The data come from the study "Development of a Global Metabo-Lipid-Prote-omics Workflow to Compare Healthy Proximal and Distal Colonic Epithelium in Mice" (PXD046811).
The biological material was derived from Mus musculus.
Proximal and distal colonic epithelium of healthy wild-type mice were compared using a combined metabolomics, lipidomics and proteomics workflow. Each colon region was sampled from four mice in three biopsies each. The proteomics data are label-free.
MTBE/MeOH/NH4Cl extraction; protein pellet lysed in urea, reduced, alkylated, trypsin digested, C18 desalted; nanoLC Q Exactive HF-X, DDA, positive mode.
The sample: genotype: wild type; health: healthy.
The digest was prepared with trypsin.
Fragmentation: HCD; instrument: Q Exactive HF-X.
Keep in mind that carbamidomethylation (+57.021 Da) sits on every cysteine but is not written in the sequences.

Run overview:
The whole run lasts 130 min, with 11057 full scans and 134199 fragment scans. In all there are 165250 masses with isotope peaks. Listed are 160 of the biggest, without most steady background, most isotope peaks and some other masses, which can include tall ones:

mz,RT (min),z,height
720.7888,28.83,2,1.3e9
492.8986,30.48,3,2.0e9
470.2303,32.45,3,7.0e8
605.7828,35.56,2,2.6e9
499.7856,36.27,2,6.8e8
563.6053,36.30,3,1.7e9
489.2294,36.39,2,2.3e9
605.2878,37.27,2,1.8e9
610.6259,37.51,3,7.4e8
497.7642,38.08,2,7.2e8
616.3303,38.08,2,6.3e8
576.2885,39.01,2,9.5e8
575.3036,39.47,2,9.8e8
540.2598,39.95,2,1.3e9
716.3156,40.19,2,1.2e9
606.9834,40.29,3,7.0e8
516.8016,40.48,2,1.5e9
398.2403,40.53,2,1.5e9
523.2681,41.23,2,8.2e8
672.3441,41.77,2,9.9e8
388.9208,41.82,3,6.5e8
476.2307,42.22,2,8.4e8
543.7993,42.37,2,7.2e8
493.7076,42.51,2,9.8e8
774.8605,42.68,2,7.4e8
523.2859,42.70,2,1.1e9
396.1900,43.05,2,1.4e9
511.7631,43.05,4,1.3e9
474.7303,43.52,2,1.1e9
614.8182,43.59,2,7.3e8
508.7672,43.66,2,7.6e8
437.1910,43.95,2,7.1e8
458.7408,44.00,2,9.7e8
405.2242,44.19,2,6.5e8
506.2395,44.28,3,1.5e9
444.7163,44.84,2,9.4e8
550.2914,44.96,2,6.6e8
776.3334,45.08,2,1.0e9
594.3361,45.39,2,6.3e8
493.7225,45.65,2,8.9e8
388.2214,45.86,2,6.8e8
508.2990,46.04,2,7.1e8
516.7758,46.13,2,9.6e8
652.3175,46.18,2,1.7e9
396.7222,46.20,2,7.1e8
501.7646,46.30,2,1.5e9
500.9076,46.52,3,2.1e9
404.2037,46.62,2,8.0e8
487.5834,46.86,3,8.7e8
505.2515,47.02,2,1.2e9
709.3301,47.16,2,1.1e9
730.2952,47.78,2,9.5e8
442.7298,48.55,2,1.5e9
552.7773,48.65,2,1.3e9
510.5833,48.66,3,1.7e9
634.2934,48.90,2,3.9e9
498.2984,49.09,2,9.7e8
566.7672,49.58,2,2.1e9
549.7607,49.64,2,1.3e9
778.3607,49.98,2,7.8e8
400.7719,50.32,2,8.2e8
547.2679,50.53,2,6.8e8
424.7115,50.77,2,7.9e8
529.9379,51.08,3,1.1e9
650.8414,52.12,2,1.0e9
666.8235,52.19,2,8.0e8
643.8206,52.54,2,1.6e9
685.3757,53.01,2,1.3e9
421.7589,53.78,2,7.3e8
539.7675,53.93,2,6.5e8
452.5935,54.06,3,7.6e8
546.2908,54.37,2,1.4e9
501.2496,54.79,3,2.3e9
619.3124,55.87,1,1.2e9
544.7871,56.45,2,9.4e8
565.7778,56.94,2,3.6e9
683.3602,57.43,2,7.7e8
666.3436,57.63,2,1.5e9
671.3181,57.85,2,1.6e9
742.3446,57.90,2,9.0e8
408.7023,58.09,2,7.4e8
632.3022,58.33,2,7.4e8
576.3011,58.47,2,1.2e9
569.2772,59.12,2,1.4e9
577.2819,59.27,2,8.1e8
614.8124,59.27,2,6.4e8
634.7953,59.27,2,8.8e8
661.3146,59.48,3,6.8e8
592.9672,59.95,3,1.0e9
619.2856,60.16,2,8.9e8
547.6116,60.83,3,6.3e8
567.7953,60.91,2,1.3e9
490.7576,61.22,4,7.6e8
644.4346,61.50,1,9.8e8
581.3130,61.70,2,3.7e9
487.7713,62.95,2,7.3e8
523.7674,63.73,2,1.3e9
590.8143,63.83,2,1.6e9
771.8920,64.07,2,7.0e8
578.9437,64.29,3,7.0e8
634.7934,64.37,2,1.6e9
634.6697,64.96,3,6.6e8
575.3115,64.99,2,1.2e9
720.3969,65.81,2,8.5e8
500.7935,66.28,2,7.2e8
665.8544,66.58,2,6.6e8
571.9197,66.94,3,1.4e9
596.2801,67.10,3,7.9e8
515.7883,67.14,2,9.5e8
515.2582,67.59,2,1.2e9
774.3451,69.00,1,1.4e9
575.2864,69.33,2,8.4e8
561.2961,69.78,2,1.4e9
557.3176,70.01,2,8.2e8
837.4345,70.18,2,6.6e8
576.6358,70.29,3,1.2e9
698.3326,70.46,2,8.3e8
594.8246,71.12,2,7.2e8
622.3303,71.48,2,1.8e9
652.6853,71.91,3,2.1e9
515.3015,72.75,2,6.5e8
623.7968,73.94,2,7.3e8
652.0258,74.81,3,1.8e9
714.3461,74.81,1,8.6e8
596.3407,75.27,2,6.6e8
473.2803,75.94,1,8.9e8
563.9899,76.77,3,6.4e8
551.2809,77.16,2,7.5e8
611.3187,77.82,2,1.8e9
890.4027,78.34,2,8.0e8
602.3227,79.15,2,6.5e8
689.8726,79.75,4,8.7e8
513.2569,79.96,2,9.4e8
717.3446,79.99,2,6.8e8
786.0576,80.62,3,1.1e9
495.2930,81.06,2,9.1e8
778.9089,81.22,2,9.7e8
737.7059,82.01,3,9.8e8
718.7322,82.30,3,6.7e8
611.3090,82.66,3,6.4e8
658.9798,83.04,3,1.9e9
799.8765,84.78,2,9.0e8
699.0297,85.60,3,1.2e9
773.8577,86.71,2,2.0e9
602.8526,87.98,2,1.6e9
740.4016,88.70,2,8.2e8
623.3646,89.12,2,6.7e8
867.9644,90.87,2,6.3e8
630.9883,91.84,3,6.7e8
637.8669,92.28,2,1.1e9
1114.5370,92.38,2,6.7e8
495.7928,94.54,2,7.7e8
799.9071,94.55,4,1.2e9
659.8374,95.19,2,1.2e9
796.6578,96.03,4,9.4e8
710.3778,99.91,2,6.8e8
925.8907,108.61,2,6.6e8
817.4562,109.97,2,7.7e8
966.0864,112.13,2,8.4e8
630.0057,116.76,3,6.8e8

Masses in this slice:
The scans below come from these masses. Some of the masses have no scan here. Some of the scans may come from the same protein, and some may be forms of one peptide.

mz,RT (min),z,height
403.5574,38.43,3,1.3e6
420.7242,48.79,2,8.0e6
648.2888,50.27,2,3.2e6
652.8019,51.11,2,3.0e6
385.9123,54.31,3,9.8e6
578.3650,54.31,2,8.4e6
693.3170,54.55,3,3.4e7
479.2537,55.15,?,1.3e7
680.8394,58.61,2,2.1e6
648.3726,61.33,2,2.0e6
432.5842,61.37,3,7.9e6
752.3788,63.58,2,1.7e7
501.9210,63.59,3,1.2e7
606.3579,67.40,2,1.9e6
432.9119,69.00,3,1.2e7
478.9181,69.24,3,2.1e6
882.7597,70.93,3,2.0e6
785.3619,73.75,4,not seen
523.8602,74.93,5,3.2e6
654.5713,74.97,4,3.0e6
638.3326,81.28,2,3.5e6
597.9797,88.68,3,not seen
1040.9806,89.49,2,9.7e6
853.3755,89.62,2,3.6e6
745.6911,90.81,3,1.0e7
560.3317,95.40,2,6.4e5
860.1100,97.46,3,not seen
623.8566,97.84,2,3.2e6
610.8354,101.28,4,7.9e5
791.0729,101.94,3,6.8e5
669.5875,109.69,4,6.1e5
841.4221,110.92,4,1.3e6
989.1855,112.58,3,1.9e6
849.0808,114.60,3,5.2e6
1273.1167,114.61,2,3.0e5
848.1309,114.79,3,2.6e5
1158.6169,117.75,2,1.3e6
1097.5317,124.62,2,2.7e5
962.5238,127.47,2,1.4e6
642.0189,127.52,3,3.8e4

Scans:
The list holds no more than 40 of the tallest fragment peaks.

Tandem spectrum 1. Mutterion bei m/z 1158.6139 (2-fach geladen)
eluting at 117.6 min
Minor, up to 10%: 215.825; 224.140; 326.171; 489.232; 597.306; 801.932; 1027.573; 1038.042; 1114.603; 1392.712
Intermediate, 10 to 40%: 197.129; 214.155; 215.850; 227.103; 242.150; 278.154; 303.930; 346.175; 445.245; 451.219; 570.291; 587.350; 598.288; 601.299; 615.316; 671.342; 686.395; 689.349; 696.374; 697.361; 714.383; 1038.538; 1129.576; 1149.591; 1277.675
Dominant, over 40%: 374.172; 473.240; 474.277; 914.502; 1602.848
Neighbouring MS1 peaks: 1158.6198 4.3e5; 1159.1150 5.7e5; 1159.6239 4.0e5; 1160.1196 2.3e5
Assignments: 197.129 int(VP); 214.155 a2; 224.140 b2-H2O; 227.103 int(PE); 242.150 b2; 278.154 y2; 326.171 int(PLD); 374.172 int(PEF); 451.219 b4-NH3; 473.240 int(PEFV); 474.277 y4; 489.232 int(PLDY); 570.291 int(PEFVP); 587.350 y5; 597.306 b5-H2O; 598.288 b5-NH3; 615.316 b5; 689.349 int(PLDYSI); 696.374 b6-H2O; 697.361 b6-NH3; 714.383 b6; 801.932 y14++; 914.502 y8; 1027.573 y9; 1038.042 y18++; 1038.538 y18++ M+1; 1114.603 y10; 1149.591 precursor-H2O++; 1277.675 y11; 1392.712 y12; 1602.848 y14
ID: QLPEFVPLDYSIPTEIPVMK (confidence 0.99)
Source protein: Large ribosomal subunit protein mL65 (Mrps30, Q9D0G0)

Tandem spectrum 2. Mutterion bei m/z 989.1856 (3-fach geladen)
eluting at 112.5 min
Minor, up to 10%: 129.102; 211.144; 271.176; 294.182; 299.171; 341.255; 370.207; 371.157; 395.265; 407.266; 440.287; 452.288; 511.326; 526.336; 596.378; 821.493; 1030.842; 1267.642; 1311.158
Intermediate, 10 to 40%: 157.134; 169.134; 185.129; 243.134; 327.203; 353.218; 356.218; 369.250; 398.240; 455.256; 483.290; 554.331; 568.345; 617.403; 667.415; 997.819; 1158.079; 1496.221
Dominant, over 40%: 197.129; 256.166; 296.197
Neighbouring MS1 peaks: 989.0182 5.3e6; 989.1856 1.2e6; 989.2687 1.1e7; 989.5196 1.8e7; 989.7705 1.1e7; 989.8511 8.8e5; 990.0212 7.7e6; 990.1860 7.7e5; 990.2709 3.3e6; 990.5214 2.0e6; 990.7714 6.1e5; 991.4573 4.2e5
Assignments: 129.102 y1-H2O; 243.134 b2; 356.218 b3; 1158.079 y21++
ID: LELVPVPQGAYGDFYVGDAYLVLHTTK (confidence 0.60); something unlisted (confidence 0.40)
Source protein: Scinderin (Scin, Q60604), if the peptide is right

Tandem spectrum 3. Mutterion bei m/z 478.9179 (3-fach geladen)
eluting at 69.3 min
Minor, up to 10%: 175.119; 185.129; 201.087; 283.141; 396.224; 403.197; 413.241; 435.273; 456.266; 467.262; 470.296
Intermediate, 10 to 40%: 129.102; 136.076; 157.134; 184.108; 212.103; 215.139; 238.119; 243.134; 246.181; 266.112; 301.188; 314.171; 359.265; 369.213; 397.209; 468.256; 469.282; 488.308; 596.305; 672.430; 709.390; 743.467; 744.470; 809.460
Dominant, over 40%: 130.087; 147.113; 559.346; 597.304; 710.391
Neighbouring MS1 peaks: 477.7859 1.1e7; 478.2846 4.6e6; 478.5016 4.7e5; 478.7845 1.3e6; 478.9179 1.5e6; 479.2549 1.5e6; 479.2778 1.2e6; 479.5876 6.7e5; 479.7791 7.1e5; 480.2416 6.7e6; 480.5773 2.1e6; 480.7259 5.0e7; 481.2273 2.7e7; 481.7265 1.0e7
Assignments: 175.119 y1; 215.139 a2; 243.134 b2
ID: LELEKEFHFSR (confidence 0.45); ALGFEPRKEEMK (confidence 0.15); something unlisted (confidence 0.40)
Source protein: Homeobox protein CDX-2 (Cdx2, P43241), if the peptide is right

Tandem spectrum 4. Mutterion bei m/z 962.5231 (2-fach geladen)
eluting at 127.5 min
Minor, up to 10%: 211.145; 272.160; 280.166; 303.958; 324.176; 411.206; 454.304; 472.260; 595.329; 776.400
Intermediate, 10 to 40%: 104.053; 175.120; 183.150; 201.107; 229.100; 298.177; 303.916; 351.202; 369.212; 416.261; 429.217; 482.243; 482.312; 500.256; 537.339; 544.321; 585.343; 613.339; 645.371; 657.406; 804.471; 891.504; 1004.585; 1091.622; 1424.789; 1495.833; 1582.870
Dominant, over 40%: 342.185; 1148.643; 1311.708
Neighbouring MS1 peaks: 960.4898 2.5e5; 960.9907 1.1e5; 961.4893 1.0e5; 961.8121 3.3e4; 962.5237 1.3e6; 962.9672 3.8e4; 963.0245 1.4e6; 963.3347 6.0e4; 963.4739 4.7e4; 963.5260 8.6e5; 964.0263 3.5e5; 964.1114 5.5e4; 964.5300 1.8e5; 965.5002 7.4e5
Assignments: 104.053 M immonium; 175.120 y1; 183.150 int(PL-CO); 201.107 a2; 211.145 int(PL); 229.100 b2; 272.160 int(LSA); 280.166 int(PLS-H2O); 298.177 int(PLS); 324.176 b3-H2O; 342.185 b3; 369.212 int(PLSA); 411.206 b4-H2O; 416.261 y3; 429.217 b4; 472.260 a5; 482.243 b5-H2O; 500.256 b5; 544.321 y4; 585.343 a6; 595.329 b6-H2O; 613.339 b6; 657.406 y5; 776.400 b7; 804.471 y6; 891.504 y7; 1004.585 y8; 1091.622 y9; 1148.643 y10; 1311.708 y11; 1424.789 y12; 1495.833 y13; 1582.870 y14
ID: MPLSALYGSLSFLQQLR (confidence 0.99)
Source protein: Gasdermin-C2 (Gsdmc2, Q2KHK6)

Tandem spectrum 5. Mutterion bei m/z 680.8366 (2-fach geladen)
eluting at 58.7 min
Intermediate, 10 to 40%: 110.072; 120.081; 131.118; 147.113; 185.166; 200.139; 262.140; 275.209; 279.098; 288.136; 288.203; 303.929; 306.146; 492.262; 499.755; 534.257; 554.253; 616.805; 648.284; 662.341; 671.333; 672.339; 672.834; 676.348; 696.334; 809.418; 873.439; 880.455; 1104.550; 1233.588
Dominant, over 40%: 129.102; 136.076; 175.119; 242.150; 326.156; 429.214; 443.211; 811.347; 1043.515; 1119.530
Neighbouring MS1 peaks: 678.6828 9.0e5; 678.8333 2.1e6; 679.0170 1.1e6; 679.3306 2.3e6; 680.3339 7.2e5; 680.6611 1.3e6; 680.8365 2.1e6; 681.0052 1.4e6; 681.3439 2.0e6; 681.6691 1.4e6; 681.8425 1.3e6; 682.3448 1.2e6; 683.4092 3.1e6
Assignments: 242.150 b2; 672.339 precursor-NH3++; 672.834 precursor-NH3++ M+1; 1119.530 y10
ID: LQAEMSRPVMQA (confidence 0.45); something unlisted (confidence 0.55)
Source protein: Nitric oxide synthase-interacting protein (Nosip, Q9D6T0), if the peptide is right
Further peaks fit a co-eluting peptide: RHEMPPHIYAIADTAYR, 3+, precursor 681.01. Ions: 175.119 y1; 554.253 b4; 696.334 y6; 809.418 y7; 880.455 y8; 1043.515 y9

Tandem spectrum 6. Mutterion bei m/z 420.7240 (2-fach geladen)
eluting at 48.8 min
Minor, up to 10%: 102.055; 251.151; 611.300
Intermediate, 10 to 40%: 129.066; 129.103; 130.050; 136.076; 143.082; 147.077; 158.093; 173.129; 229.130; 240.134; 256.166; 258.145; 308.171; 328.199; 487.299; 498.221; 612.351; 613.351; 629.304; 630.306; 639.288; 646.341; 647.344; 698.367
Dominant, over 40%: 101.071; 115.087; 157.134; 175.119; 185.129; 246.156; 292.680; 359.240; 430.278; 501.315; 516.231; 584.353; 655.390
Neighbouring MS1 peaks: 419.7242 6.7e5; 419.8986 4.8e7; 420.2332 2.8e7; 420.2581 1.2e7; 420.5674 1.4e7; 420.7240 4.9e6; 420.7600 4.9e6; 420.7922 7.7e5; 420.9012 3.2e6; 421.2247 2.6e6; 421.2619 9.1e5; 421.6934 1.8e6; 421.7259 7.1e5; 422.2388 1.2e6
Assignments: 101.071 Q immonium; 115.087 a2; 129.066 y1-H2O; 130.050 y1-NH3; 143.082 b2; 147.077 y1; 698.367 y6
ID: AAAVHLMQ (confidence 0.90)
Source protein: Tetratricopeptide repeat protein 38 (Ttc38, A3KMP2)
Further peaks fit a co-eluting peptide: KEEELQAALAR, 3+, precursor 419.90. Ions: 175.119 y1; 246.156 y2; 258.145 b2; 359.240 y3; 430.278 y4; 501.315 y5; 516.231 b4

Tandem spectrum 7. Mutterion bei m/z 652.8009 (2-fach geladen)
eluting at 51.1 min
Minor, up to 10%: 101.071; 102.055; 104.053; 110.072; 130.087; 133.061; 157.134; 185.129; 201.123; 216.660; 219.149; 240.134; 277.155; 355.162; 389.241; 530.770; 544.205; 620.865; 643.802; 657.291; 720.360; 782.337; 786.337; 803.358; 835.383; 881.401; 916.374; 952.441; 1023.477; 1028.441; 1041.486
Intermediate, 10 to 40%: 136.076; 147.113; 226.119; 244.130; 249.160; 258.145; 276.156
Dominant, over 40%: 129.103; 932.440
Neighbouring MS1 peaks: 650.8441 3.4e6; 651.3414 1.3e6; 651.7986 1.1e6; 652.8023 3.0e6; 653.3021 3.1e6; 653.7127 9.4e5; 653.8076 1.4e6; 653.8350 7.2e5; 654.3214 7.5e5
Assignments: 104.053 M immonium; 129.103 y1-H2O; 130.087 y1-NH3; 136.076 Y immonium; 147.113 y1; 249.160 a2; 277.155 b2; 782.337 y8; 881.401 y9; 1028.441 y10
ID: LYM(ox)VSDASGSMK (confidence 0.90)
Source protein: Scinderin (Scin, Q60604)

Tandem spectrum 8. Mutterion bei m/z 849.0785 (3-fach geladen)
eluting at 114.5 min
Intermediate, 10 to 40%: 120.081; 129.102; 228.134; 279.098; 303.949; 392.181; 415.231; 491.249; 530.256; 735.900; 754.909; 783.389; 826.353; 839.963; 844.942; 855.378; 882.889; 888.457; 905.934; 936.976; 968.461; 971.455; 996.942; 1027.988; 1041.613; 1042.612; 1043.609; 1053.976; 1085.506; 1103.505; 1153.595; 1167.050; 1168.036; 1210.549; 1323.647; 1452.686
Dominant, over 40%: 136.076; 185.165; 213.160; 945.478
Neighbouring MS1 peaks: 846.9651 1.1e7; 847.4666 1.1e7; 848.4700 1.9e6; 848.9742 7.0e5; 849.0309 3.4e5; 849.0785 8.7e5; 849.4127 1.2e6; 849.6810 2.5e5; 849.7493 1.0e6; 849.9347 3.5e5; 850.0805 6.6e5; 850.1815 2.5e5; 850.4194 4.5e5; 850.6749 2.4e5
Assignments: 129.102 y1-H2O; 136.076 Y immonium; 185.165 a2; 213.160 b2; 228.134 int(LN); 279.098 int(YD); 392.181 int(LYD); 415.231 y5; 491.249 b4; 530.256 y6; 783.389 y15++; 855.378 y9; 905.934 y17++; 968.461 y10; 971.455 y18++; 1027.988 y19++; 1085.506 y20++; 1167.050 y21++; 1210.549 y12; 1323.647 y13; 1452.686 y14
ID: VLYDLMNMLELNQLGHMDGPGGK (confidence 0.99)
Source protein: Gasdermin-C2 (Gsdmc2, Q2KHK6)

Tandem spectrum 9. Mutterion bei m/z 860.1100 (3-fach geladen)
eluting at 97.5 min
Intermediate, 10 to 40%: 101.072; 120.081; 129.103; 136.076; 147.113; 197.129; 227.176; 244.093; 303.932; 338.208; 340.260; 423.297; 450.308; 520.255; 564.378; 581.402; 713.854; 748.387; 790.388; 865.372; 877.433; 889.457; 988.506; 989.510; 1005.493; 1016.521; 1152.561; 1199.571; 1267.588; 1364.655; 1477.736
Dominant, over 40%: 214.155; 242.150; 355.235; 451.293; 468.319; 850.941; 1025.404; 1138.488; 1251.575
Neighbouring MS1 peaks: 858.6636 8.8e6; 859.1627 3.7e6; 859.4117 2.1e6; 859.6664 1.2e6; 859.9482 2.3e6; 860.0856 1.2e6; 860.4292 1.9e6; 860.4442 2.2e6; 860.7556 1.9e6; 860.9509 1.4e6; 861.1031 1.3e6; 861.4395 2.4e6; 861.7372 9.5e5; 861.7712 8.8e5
Assignments: 101.072 Q immonium; 120.081 F immonium; 136.076 Y immonium; 790.388 y6; 889.457 y7; 988.506 y8; 1152.561 y20-NH3++
ID: EKPLALYAFSNNNQVVNQMLER (confidence 0.60); something unlisted (confidence 0.40)
Source protein: Aldehyde dehydrogenase family 3 member B2 (Aldh3b2, E9Q3E1), if the peptide is right
Further peaks fit a co-eluting peptide: QLLLLLCSEENMQK, 2+, precursor 859.95. Ions: 147.113 y1; 242.150 b2; 355.235 b3; 468.319 b4; 520.255 y4; 581.402 b5; 865.372 y7; 1025.404 y8; 1138.488 y9; 1251.575 y10; 1364.655 y11; 1477.736 y12

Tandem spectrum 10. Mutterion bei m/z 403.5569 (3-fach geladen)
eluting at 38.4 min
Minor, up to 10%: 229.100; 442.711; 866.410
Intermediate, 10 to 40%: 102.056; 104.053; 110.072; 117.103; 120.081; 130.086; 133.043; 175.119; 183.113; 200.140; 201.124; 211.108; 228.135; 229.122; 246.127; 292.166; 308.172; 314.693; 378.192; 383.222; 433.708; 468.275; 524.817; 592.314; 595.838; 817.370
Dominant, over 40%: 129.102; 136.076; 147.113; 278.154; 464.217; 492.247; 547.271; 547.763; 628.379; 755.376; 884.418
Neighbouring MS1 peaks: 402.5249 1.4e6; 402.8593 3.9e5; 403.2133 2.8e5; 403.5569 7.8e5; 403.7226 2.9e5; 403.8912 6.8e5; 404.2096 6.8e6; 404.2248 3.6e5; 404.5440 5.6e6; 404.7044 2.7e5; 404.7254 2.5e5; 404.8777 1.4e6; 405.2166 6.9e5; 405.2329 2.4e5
Assignments: 110.072 H immonium; 133.043 a1; 175.119 y1; 200.140 y3-NH3++; 246.127 a2; 314.693 y5++; 383.222 y6++; 468.275 y8++; 524.817 y9++; 628.379 y5
ID: CLAVHPDKIR (confidence 0.99)
Source protein: Echinoderm microtubule-associated protein-like 4 (Eml4, Q3UMY5)
Further peaks fit a co-eluting peptide: VQVEYKGEMK, 3+, precursor 404.21. Ions: 147.113 y1; 228.135 b2; 278.154 y2; 464.217 y4; 592.314 y5; 755.376 y6; 884.418 y7

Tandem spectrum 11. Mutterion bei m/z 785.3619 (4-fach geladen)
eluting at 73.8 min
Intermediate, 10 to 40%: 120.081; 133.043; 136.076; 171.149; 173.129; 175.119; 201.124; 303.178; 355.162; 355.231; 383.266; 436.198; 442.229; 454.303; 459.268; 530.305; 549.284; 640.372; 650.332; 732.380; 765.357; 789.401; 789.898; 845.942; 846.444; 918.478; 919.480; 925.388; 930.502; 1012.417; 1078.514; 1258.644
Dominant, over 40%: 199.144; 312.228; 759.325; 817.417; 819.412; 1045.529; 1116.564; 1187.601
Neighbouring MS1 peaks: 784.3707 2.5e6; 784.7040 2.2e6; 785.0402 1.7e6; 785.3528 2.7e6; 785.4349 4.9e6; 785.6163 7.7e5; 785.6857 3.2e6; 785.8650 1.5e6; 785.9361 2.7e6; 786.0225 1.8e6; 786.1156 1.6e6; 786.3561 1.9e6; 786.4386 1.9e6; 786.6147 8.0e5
Assignments: 120.081 F immonium; 133.043 C(cam) immonium; 136.076 Y immonium; 173.129 a2; 175.119 y1; 201.124 b2; 436.198 y3; 549.284 y4; 650.332 y5; 765.357 y6; 789.401 b13++; 789.898 b13++ M+1; 845.942 b14++; 846.444 b14++ M+1; 919.480 b15++; 925.388 y7; 1012.417 y8
ID: TVYCNVHKHEPLVLFCESCDTLTCR (confidence 0.90)
Source protein: Transcription intermediary factor 1-beta (Trim28, Q62318)
Further peaks fit a co-eluting peptide: VVLAAADLGTEAGVQR, 2+, precursor 785.44. Ions: 199.144 b2; 303.178 y2; 312.228 b3; 383.266 b4; 454.303 b5; 459.268 y4; 530.305 y5; 640.372 b7; 817.417 y8; 930.502 y9; 1045.529 y10; 1116.564 y11; 1187.601 y12; 1258.644 y13

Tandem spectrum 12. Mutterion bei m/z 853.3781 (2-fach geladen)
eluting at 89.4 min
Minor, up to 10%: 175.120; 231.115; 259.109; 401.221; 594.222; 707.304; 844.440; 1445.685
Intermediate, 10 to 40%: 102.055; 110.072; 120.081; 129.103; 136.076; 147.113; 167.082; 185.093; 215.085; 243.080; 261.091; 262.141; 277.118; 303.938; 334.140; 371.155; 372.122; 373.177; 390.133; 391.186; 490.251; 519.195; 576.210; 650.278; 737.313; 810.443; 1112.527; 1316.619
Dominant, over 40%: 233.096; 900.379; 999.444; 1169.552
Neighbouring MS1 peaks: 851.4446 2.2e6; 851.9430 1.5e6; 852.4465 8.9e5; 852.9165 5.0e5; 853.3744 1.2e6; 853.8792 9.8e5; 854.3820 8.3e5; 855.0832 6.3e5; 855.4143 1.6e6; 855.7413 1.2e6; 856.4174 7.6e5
Assignments: 102.055 a1; 120.081 F immonium; 129.103 y1-H2O; 136.076 Y immonium; 147.113 y1; 233.096 a2; 243.080 b2-H2O; 259.109 int(EF-H2O); 261.091 b2; 262.141 y2; 277.118 int(EF); 334.140 int(EFG); 372.122 b3-H2O; 373.177 y3-H2O; 390.133 b3; 391.186 y3; 490.251 y4; 519.195 b4-H2O; 576.210 b5-H2O; 594.222 b5; 650.278 y5; 707.304 b6; 737.313 y6; 900.379 y7; 999.444 y8; 1112.527 y9; 1169.552 y10; 1316.619 y11
ID: EMEFGIVYSCVEDK (confidence 0.99)
Source protein: Inositol monophosphatase 1 (Impa1, O55023)

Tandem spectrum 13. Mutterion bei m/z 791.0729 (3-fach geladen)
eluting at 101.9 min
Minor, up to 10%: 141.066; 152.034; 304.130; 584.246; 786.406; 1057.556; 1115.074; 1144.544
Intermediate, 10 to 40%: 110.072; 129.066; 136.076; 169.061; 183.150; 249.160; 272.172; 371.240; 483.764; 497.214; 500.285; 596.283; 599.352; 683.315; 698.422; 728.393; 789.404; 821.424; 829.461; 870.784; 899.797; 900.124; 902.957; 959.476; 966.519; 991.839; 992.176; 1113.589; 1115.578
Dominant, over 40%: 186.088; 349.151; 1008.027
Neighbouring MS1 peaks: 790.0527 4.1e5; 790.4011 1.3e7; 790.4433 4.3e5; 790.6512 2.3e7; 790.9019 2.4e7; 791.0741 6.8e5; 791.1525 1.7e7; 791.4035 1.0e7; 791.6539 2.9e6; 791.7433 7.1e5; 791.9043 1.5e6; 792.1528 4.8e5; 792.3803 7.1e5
Assignments: -
ID: no confident match

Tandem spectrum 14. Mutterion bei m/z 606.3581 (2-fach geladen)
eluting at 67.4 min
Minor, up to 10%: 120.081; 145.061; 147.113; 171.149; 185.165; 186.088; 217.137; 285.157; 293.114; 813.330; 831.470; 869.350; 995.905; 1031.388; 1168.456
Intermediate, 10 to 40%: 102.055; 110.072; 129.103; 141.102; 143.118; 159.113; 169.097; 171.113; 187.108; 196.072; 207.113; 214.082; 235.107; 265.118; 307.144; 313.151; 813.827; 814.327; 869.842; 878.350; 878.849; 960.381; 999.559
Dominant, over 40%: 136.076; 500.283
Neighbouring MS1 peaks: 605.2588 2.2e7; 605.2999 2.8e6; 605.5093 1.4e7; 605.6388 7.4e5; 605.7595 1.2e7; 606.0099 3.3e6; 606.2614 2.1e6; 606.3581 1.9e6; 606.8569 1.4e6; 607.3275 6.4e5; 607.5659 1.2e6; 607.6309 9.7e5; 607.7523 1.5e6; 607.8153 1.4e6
Assignments: 185.165 a2; 500.283 y9++; 831.470 y7; 999.559 y9
ID: LVPALQNSITR (confidence 0.60); something unlisted (confidence 0.40)
Source protein: Aldehyde dehydrogenase family 3 member B2 (Aldh3b2, E9Q3E1), if the peptide is right

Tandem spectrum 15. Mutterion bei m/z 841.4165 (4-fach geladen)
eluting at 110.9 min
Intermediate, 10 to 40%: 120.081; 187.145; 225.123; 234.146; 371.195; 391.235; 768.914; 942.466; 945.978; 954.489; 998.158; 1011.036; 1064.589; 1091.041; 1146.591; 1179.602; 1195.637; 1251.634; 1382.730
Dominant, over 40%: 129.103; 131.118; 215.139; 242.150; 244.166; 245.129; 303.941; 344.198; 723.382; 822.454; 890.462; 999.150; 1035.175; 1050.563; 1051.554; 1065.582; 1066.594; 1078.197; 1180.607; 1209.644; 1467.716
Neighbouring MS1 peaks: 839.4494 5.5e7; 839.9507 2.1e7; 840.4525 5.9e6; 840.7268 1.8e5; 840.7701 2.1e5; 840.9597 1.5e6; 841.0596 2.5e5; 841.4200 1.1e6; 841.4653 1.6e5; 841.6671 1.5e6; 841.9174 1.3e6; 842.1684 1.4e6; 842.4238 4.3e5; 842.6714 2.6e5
Assignments: 120.081 F immonium; 129.103 y1-H2O; 225.123 b2-NH3; 234.146 y2; 242.150 b2; 371.195 b3; 768.914 y13++; 890.462 y15++; 945.978 y16-NH3++; 954.489 y16++; 998.158 y25+++; 1011.036 y17++; 1091.041 y18++; 1146.591 y10
ID: IQEPAHLDFMCLQNEVYKQTEQLAELSK (confidence 0.90)
Source protein: Gasdermin-C2 (Gsdmc2, Q2KHK6)
Further peaks fit a co-eluting peptide: ITSEAEDLVANFFPK, 2+, precursor 840.93. Ions: 215.139 b2; 244.166 y2; 391.235 y3; 723.382 y6; 822.454 y7; 1050.563 y9; 1179.602 y10

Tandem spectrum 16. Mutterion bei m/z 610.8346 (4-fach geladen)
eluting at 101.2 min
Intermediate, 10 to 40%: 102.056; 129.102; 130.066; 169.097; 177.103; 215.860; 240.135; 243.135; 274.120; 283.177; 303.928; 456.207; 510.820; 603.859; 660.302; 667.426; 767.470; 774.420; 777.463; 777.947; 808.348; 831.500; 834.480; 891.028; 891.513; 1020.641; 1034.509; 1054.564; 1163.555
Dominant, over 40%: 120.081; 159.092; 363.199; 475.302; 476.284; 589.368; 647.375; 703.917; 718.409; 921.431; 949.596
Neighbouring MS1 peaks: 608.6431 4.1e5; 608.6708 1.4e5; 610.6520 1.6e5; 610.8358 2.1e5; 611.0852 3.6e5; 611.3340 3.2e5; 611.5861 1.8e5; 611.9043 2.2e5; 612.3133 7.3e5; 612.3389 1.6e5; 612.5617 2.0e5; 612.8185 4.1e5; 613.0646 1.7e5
Assignments: 120.081 F immonium; 129.102 y1-H2O; 159.092 W immonium; 169.097 int(AP); 274.120 int(SW); 283.177 int(PGK); 475.302 y9++; 510.820 y10++; 603.859 y11++; 647.375 y12++; 660.302 b6; 667.426 y6; 703.917 y13++; 718.409 y20+++; 777.463 y14++; 834.480 y15++; 891.028 y16++; 949.596 y9; 1020.641 y10; 1034.509 b9
ID: WTDGSIINFISWAPGKPRPIGK (confidence 0.90)
Source protein: C-type mannose receptor 2 (Mrc2, Q64449)

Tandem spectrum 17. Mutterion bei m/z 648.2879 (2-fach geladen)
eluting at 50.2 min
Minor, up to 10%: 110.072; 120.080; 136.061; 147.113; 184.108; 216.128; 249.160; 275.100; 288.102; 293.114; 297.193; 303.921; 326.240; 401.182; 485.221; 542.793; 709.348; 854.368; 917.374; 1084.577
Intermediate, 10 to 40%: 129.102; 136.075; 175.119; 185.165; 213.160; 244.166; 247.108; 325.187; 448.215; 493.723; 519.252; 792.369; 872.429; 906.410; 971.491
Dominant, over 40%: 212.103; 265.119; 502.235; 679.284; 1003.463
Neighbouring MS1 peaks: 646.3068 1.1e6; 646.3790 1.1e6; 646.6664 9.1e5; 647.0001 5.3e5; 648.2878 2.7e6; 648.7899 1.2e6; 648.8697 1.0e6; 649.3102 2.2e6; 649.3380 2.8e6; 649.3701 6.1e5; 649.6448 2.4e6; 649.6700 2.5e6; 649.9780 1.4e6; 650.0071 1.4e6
Assignments: 136.075 Y immonium; 175.119 y1; 184.108 int(PN-CO); 212.103 int(PN); 265.119 a2; 275.100 b2-H2O; 293.114 b2; 325.187 int(PNI); 448.215 y4; 485.221 int(PNIC); 493.723 y9-NH3++; 502.235 y9++; 519.252 y5; 679.284 y6; 792.369 y7; 906.410 y8; 1003.463 y9
ID: EYPNICAGTDR (confidence 0.99)
Source protein: Uridine phosphorylase 1 (Upp1, P52624)

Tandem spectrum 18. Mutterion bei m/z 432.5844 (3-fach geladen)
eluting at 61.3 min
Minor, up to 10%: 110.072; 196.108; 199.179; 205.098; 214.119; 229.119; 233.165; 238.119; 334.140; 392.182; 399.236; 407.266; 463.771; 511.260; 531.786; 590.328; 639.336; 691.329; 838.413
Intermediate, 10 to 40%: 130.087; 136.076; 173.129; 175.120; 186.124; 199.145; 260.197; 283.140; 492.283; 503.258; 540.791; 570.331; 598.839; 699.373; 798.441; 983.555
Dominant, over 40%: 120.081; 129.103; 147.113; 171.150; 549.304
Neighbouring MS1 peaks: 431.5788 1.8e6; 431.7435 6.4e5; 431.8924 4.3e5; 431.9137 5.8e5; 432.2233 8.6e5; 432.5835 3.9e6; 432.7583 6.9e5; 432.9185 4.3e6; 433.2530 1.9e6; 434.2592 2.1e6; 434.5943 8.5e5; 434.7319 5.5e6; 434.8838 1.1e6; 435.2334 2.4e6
Assignments: 120.081 F immonium; 129.103 y1-H2O; 130.087 y1-NH3; 136.076 Y immonium; 147.113 y1; 171.150 a2; 186.124 int(GK); 199.145 b2; 214.119 int(VN); 229.119 int(VE); 260.197 y2; 392.182 int(VEY); 399.236 int(VNGK); 407.266 y3; 463.771 y7++; 492.283 y8++; 540.791 y9-NH3++; 549.304 y9++; 570.331 y4; 590.328 y10-NH3++; 598.839 y10++; 699.373 y5; 798.441 y6; 983.555 y8
ID: VVNGKVEYFLK (confidence 0.99)
Source protein: Chromobox protein homolog 3 (Cbx3, P23198)

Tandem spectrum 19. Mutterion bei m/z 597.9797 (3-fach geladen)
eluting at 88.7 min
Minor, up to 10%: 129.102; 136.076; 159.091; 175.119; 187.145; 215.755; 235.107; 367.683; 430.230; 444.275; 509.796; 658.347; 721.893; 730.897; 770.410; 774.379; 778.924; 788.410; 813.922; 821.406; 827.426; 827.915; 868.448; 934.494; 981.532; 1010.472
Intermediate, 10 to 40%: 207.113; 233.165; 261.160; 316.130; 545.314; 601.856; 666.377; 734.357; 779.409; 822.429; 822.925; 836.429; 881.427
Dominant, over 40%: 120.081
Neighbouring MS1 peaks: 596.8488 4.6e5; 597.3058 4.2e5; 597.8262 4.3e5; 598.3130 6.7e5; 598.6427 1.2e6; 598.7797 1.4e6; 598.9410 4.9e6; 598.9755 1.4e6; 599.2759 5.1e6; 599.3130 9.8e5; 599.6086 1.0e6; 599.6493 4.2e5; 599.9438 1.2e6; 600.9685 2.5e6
Assignments: -
ID: no confident match

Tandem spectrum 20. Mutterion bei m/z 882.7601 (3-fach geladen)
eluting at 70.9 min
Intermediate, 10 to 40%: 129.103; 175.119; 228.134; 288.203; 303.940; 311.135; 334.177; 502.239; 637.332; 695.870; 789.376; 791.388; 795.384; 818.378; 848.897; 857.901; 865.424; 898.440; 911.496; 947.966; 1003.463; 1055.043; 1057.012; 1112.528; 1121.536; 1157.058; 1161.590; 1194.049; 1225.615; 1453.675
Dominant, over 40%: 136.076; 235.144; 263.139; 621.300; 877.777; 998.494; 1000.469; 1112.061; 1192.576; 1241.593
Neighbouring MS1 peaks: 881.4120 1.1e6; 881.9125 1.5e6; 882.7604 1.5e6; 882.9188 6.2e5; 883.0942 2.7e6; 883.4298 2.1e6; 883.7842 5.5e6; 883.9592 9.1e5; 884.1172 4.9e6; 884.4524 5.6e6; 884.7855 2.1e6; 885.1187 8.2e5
Relative to scan 17, this peptide measures about 1350.70 Da heavier. Recurring here: scan 17's y1, y9 and y9++.
Assignments: 136.076 Y immonium; 175.119 y1; 228.134 int(NI); 235.144 a2; 263.139 b2; 334.177 b3; 502.239 y9++; 789.376 y14++; 795.384 y22+++; 848.897 y15-H2O++; 857.901 y15++; 1000.469 y18++; 1003.463 y9; 1057.012 y19++; 1112.528 y20-H2O++; 1121.536 y20++; 1157.058 y21++; 1192.576 y22++
ID: YVAAELGLDHPGKEYPNICAGTDR (confidence 0.90)
Source protein: Uridine phosphorylase 1 (Upp1, P52624)

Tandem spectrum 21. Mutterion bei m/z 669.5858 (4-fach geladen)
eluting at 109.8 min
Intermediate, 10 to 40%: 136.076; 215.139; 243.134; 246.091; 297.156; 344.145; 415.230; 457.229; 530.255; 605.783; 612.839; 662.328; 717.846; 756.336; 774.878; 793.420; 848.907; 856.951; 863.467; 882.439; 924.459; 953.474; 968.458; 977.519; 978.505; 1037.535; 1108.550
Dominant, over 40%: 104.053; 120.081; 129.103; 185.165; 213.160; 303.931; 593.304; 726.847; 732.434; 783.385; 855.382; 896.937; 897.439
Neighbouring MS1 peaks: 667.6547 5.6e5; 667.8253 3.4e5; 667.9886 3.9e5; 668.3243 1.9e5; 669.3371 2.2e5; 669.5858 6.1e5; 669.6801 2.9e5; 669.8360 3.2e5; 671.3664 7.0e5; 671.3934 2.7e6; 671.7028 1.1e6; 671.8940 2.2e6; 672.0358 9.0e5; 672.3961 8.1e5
Assignments: 104.053 M immonium; 129.103 y1-H2O; 136.076 Y immonium; 185.165 int(VL-CO); 213.160 int(VL); 215.139 int(LE-CO); 243.134 int(LE); 246.091 int(MN); 415.230 y5; 530.255 y6; 605.783 y12++; 662.328 y13++; 717.846 y14-H2O++; 726.847 y14++; 732.434 b6; 774.878 y15-NH3++; 783.385 y15++; 848.907 y16++; 855.382 y9; 863.467 b7; 968.458 y10; 977.519 b8; 1108.550 b9
ID: KVLYDLMNMLELNQLGHMDGPGGK via the M+2 peak (confidence 0.90)
Source protein: Gasdermin-C2 (Gsdmc2, Q2KHK6)

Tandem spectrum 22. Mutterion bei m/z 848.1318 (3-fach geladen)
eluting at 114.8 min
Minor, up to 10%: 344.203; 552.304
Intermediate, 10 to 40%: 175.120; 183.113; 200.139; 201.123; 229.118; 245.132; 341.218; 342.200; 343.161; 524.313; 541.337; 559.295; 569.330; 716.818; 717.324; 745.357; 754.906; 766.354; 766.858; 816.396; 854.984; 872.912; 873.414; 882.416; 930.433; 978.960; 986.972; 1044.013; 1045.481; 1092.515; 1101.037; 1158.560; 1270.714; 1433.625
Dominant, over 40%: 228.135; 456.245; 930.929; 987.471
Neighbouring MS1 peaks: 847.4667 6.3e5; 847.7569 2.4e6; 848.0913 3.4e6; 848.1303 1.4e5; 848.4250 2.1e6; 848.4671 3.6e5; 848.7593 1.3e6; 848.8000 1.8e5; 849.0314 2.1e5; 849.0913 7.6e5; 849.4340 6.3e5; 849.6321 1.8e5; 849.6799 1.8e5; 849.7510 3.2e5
Assignments: 245.132 b2; 344.203 b3; 524.313 y5-NH3; 541.337 y5; 854.984 y16++; 1270.714 y12
ID: IMVMYPVPLDIPEIPHGVPLPSK (confidence 0.60); something unlisted (confidence 0.40)
Source protein: NADPH-dependent diflavin oxidoreductase 1 (Ndor1, A2AI05), if the peptide is right
Further peaks fit a co-eluting peptide: LDINLLDNVVNCLYHGEGAQQR, 3+, precursor 847.76. Ions: 175.120 y1; 229.118 b2; 342.200 b3; 456.245 b4; 559.295 y5; 569.330 b5; 745.357 y7; 882.416 y8; 1045.481 y9; 1158.560 y10

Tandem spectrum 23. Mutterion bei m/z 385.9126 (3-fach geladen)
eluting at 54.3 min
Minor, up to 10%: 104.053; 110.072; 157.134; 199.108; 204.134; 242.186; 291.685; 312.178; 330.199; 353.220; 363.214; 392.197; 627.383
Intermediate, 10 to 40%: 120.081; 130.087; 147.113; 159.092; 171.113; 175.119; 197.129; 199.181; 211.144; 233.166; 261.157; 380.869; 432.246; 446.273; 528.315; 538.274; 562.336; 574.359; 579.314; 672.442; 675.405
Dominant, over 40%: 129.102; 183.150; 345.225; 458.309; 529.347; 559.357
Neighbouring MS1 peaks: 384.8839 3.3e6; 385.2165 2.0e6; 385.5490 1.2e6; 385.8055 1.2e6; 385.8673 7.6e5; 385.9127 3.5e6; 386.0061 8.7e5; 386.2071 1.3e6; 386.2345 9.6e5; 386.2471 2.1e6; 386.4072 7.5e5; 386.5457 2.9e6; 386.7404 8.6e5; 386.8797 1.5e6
Assignments: 175.119 y1; 242.186 b2; 345.225 y3; 458.309 y4; 528.315 b5; 529.347 y5; 627.383 b6
ID: LKASQVAIGIR (confidence 0.99)
Source protein: Scinderin (Scin, Q60604)

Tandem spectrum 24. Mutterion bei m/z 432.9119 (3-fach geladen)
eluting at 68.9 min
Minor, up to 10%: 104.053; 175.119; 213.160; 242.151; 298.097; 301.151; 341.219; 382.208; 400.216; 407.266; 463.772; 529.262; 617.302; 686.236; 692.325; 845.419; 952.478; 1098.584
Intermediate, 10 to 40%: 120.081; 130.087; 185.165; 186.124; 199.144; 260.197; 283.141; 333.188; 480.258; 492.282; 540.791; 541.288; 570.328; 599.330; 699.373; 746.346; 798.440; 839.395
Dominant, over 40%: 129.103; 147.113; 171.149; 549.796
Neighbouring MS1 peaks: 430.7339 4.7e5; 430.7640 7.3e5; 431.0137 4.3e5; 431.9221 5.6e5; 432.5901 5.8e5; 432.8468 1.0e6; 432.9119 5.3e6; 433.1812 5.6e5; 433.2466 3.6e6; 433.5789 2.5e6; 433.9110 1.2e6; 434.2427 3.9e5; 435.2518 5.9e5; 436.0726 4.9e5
Against scan 18, this peptide measures about 0.98 Da heavier. The peaks in common include that scan's y1, y2, y3, y4, y5, y6, y7++ and y8++. Moved by the same mass, divided by the ion's charge: scan 18's y9++ to 549.796, y10++ to 599.330.
Assignments: 120.081 F immonium; 129.103 y1-H2O; 130.087 y1-NH3; 147.113 y1; 171.149 a2; 186.124 int(GK); 199.144 b2; 260.197 y2; 301.151 int(N(deam)GK); 407.266 y3; 463.772 y7++; 492.282 y8++; 540.791 y9-H2O++; 541.288 y9-NH3++; 549.796 y9++; 570.328 y4; 599.330 y10++; 699.373 y5; 798.440 y6; 1098.584 y9
ID: VVN(deam)GKVEYFLK (confidence 0.99)
Source protein: Chromobox protein homolog 3 (Cbx3, P23198)

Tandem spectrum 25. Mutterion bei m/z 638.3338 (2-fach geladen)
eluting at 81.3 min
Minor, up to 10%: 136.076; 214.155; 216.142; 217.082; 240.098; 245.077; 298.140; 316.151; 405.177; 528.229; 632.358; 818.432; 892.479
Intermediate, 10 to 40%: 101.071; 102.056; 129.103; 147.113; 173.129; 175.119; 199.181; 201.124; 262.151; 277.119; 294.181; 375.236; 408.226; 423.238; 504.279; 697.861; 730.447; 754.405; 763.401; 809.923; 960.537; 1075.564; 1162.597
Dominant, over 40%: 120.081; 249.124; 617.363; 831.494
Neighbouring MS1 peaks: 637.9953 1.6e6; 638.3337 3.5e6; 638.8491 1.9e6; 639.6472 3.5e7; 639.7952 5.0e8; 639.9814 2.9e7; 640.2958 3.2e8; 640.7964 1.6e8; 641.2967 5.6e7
Assignments: 101.071 Q immonium; 102.056 E immonium; 129.103 y1-H2O; 147.113 y1; 173.129 a2; 201.124 b2; 298.140 b3-H2O; 316.151 b3; 831.494 y7; 960.537 y8; 1075.564 y9; 1162.597 y10
ID: ISDEKNRASQK (confidence 0.90)
Source protein: Zinc finger protein 318 (Znf318, Q99PP2)

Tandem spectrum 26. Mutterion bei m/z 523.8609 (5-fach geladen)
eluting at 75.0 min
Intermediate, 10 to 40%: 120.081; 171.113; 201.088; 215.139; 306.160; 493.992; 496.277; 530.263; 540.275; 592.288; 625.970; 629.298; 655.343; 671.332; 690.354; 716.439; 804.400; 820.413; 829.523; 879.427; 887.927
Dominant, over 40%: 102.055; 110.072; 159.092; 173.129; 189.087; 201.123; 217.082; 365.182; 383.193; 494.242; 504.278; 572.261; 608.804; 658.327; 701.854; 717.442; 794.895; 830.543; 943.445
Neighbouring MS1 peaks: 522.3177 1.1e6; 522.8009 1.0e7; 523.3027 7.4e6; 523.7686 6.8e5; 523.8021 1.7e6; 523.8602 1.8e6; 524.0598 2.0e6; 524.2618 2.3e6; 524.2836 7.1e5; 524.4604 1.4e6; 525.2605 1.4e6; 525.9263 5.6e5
Assignments: 102.055 a1; 110.072 H immonium; 159.092 W immonium; 171.113 int(VA); 173.129 int(LS-CO); 189.087 int(TD-CO); 201.088 b2; 201.123 int(LS); 217.082 int(TD); 306.160 y2; 383.193 b4-H2O; 496.277 b5-H2O; 530.263 y13+++; 540.275 y9++; 572.261 y4; 592.288 y15+++; 608.804 y10++; 625.970 y16+++; 671.332 y5; 701.854 y12++; 794.895 y13++; 879.427 y7; 887.927 y15++
ID: EALSIEPTDAWSVHTVAHVHEMR (confidence 0.99)
Source protein: Tetratricopeptide repeat protein 38 (Ttc38, A3KMP2)

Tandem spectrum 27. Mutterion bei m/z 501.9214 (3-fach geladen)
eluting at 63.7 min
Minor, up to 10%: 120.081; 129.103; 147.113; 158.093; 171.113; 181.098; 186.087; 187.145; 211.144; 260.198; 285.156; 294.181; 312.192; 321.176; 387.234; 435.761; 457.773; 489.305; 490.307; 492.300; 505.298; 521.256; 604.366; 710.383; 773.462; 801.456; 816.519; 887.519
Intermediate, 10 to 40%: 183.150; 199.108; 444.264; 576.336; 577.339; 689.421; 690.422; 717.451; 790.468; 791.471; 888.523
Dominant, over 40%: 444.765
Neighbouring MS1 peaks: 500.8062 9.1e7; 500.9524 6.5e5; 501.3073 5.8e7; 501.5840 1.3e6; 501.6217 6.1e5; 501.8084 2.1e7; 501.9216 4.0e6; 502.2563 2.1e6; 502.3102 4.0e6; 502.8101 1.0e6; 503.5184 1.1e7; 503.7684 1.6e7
Assignments: 129.103 y1-H2O; 147.113 y1; 521.256 y5; 710.383 b6
ID: DLRPVECLSDATK (confidence 0.90)
Source protein: Gasdermin-C2 (Gsdmc2, Q2KHK6) (or a close relative)
Further peaks fit a co-eluting peptide: IPTISTQLK, 2+, precursor 500.81. Ions: 211.144 b2; 260.198 y2; 312.192 b3; 489.305 y4; 576.336 y5; 689.421 y6; 790.468 y7; 887.519 y8

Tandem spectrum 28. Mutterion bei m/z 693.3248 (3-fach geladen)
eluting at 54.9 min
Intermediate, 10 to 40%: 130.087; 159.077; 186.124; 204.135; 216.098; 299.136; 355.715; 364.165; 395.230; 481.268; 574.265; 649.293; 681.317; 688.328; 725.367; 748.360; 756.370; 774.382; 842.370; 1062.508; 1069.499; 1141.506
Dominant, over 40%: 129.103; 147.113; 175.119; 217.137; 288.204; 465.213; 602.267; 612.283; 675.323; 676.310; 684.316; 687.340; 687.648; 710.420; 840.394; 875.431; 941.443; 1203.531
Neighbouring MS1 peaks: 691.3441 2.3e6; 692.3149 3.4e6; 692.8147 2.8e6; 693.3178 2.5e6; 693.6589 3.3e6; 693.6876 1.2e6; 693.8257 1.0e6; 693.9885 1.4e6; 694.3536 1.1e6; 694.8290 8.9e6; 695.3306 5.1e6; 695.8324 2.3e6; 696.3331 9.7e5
Assignments: 129.103 y1-H2O; 130.087 y1-NH3; 147.113 y1; 186.124 b2; 395.230 y3; 574.265 b5; 602.267 y10++; 687.648 precursor-NH3+++; 748.360 y6; 756.370 b7-H2O; 774.382 b7; 842.370 b15++; 875.431 b8; 1069.499 b10-H2O; 1203.531 y10
ID: KGCDLISTPDQDHTDFTK (confidence 0.90)
Source protein: Thiamine pyrophosphokinase 1 (Tpk1, Q9R0M5)
Further peaks fit a co-eluting peptide: TGGTQTDLFTCGK, 2+, precursor 693.32. Ions: 159.077 b2; 204.135 y2; 216.098 b3; 364.165 y3; 465.213 y4; 612.283 y5; 725.367 y6; 840.394 y7; 941.443 y8

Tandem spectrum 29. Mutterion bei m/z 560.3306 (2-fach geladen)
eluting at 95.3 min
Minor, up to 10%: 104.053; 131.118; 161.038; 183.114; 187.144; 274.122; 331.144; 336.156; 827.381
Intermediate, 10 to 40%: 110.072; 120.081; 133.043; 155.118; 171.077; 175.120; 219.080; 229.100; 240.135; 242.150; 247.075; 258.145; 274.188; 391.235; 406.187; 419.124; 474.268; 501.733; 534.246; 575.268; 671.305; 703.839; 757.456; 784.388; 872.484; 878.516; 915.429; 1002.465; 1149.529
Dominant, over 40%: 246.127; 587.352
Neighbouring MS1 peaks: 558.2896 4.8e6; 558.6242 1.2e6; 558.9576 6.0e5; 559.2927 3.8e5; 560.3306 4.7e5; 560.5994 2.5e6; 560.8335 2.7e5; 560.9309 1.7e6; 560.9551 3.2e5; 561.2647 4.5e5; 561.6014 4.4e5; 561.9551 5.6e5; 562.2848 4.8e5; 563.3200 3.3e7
Assignments: 120.081 F immonium; 242.150 b2; 391.235 y3; 878.516 y7
ID: IQFVLQPFK (confidence 0.50); something unlisted (confidence 0.50)
Source protein: TRAF-interacting protein with FHA domain-containing protein A (Tifa, Q793I8), if the peptide is right
Further peaks fit a co-eluting peptide: CLGSLFSMLHQACR, 3+, precursor 560.60. Ions: 175.120 y1; 274.122 b2; 331.144 b3; 406.187 y3; 534.246 y4; 671.305 y5; 784.388 y6; 915.429 y7; 1002.465 y8; 1149.529 y9

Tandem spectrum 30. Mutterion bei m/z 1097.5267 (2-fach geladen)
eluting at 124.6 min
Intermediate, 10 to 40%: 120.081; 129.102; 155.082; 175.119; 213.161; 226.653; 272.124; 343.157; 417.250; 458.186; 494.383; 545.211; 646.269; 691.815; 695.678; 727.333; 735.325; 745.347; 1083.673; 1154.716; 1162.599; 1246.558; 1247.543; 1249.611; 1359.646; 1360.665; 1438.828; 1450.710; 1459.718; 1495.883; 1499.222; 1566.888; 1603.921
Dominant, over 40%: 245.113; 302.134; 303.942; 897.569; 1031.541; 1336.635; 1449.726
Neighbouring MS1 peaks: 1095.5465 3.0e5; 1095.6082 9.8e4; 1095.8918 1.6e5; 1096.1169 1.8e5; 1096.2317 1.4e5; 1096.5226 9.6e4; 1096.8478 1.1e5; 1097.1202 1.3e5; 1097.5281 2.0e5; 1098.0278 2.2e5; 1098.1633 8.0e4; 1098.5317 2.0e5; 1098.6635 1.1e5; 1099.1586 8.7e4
Assignments: 175.119 y1; 272.124 b3; 343.157 b4; 417.250 y3; 458.186 b5; 545.211 b6; 646.269 b7; 727.333 b8-H2O; 745.347 b8; 1031.541 y8; 1162.599 y9; 1249.611 y10; 1336.635 y11; 1449.726 y12
ID: DGVADSTVLSSMPCLLMELR (confidence 0.90)
Source protein: Protein ARK2N (Ark2n, Q8BH50)

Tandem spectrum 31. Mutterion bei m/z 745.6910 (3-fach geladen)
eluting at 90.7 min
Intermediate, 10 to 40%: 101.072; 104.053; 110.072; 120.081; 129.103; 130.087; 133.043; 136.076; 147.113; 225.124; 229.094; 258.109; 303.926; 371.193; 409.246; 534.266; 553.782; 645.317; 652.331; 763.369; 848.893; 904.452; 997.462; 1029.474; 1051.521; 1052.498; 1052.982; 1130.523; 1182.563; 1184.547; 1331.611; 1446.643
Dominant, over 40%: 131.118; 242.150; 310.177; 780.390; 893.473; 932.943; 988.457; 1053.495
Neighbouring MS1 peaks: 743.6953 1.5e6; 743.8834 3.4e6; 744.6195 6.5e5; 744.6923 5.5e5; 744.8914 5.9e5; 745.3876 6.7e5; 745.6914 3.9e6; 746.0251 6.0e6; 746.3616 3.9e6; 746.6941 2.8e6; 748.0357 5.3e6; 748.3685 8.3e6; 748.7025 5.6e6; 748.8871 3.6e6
Assignments: 101.072 Q immonium; 104.053 M immonium; 110.072 H immonium; 120.081 F immonium; 129.103 y1-H2O; 130.087 y1-NH3; 133.043 C(cam) immonium; 136.076 Y immonium; 147.113 y1; 225.124 b2-NH3; 242.150 b2; 258.109 int(QE); 310.177 y2; 371.193 b3; 409.246 y3; 534.266 int(PAHLD); 652.331 y5; 763.369 y6-NH3; 780.390 y6; 848.893 y13++; 893.473 y7; 904.452 b8; 932.943 y15++; 988.457 y16-H2O++; 997.462 y16++; 1051.521 b9; 1052.982 y17-NH3++; 1053.495 y8; 1182.563 b10; 1184.547 y9; 1331.611 y10; 1446.643 y11
ID: IQEPAHLDFMCLQNEVYK (confidence 0.99)
Source protein: Gasdermin-C2 (Gsdmc2, Q2KHK6)

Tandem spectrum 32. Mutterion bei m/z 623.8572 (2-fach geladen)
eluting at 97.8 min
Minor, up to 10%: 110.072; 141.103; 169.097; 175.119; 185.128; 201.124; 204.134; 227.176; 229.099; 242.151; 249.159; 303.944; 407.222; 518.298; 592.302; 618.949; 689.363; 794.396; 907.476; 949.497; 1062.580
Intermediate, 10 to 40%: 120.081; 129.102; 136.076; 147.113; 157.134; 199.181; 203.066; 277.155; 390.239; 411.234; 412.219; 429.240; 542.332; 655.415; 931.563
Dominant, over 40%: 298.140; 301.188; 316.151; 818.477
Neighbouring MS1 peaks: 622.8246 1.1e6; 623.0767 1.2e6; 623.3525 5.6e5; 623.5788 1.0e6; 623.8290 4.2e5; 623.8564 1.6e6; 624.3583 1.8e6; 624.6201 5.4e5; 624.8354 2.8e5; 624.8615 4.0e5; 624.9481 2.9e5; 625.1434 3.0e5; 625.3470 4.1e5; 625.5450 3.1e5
Assignments: 129.102 y1-H2O; 136.076 Y immonium; 147.113 y1; 199.181 int(LI-CO); 201.124 int(SL); 203.066 b2; 204.134 y2; 227.176 int(LI); 242.151 int(LQ); 249.159 int(IY-CO); 277.155 int(IY); 298.140 b3-H2O; 301.188 y3; 316.151 b3; 390.239 int(LIY); 411.234 y4-H2O; 412.219 y4-NH3; 429.240 b4; 518.298 int(YLLQ); 542.332 y5; 592.302 b5; 655.415 y6; 931.563 y8
ID: DSLIYLLQPGK (confidence 0.99)
Source protein: Thiamine pyrophosphokinase 1 (Tpk1, Q9R0M5)

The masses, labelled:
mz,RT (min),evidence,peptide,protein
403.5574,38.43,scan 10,CLAVHPDKIR,Eml4
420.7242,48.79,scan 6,AAAVHLMQ,Ttc38
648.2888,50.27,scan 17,EYPNICAGTDR,Upp1
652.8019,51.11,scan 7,LYM(ox)VSDASGSMK,Scin
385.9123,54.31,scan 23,LKASQVAIGIR,Scin
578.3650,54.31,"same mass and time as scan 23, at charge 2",LKASQVAIGIR,Scin
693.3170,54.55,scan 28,KGCDLISTPDQDHTDFTK,Tpk1
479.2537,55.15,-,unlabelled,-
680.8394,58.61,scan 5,LQAEMSRPVMQA (only a guess),"Nosip, if the peptide is right"
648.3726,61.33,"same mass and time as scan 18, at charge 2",VVNGKVEYFLK,Cbx3
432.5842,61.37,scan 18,VVNGKVEYFLK,Cbx3
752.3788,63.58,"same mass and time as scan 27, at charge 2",DLRPVECLSDATK,Gsdmc2 (or a close relative)
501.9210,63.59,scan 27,DLRPVECLSDATK,Gsdmc2 (or a close relative)
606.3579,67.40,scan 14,LVPALQNSITR (uncertain),"Aldh3b2, if the peptide is right"
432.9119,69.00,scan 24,VVN(deam)GKVEYFLK,Cbx3
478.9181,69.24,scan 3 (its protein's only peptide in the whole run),LELEKEFHFSR (only a guess),"Cdx2, if the peptide is right (rests on one peptide)"
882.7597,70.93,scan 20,YVAAELGLDHPGKEYPNICAGTDR,Upp1
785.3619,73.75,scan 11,TVYCNVHKHEPLVLFCESCDTLTCR,Trim28
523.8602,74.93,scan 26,EALSIEPTDAWSVHTVAHVHEMR,Ttc38
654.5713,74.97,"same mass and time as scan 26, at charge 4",EALSIEPTDAWSVHTVAHVHEMR,Ttc38
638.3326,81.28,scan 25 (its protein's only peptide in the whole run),ISDEKNRASQK,Znf318 (rests on one peptide)
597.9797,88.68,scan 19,unlabelled,-
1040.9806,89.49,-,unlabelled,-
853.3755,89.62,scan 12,EMEFGIVYSCVEDK,Impa1
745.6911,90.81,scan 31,IQEPAHLDFMCLQNEVYK,Gsdmc2
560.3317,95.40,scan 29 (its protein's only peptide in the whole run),IQFVLQPFK (only a guess),"Tifa, if the peptide is right (rests on one peptide)"
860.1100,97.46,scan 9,EKPLALYAFSNNNQVVNQMLER (uncertain),"Aldh3b2, if the peptide is right"
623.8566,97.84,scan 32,DSLIYLLQPGK,Tpk1
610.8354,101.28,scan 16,WTDGSIINFISWAPGKPRPIGK,Mrc2
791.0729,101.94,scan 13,unlabelled,-
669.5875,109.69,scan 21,KVLYDLMNMLELNQLGHMDGPGGK via the M+2 peak,Gsdmc2
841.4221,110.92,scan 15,IQEPAHLDFMCLQNEVYKQTEQLAELSK,Gsdmc2
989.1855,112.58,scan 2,LELVPVPQGAYGDFYVGDAYLVLHTTK (uncertain),"Scin, if the peptide is right"
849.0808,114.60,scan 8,VLYDLMNMLELNQLGHMDGPGGK,Gsdmc2
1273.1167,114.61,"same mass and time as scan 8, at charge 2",VLYDLMNMLELNQLGHMDGPGGK,Gsdmc2
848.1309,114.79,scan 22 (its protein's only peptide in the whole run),IMVMYPVPLDIPEIPHGVPLPSK (uncertain),"Ndor1, if the peptide is right (rests on one peptide)"
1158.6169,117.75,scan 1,QLPEFVPLDYSIPTEIPVMK,Mrps30
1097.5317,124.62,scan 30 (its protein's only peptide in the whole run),DGVADSTVLSSMPCLLMELR,Ark2n (rests on one peptide)
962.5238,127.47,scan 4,MPLSALYGSLSFLQQLR,Gsdmc2
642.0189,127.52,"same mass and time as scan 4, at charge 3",MPLSALYGSLSFLQQLR,Gsdmc2

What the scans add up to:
- Scans 4, 8, 15, 21, 27 and 31: 6 peptides of Gasdermin-C2 (Gsdmc2, Q2KHK6). These scans cover residues 20-32, 265-292, 312-335 and 449-465 of its 480 residues. 1 of the peptides could also come from a close relative.
- Scans 6 and 26: 2 peptides of Tetratricopeptide repeat protein 38 (Ttc38, A3KMP2). These scans cover residues 201-223 and 458-465 of its 465 residues.
- Scans 7 and 23: 2 peptides of Scinderin (Scin, Q60604). These scans cover residues 188-198 and 251-262 of its 715 residues. Scan 2 may belong here too.
- Scans 17 and 20: 2 peptides of Uridine phosphorylase 1 (Upp1, P52624). These scans cover residues 72-95 of its 311 residues.
- Scans 28 and 32: 2 peptides of Thiamine pyrophosphokinase 1 (Tpk1, Q9R0M5). These scans cover residues 86-103 and 159-169 of its 243 residues.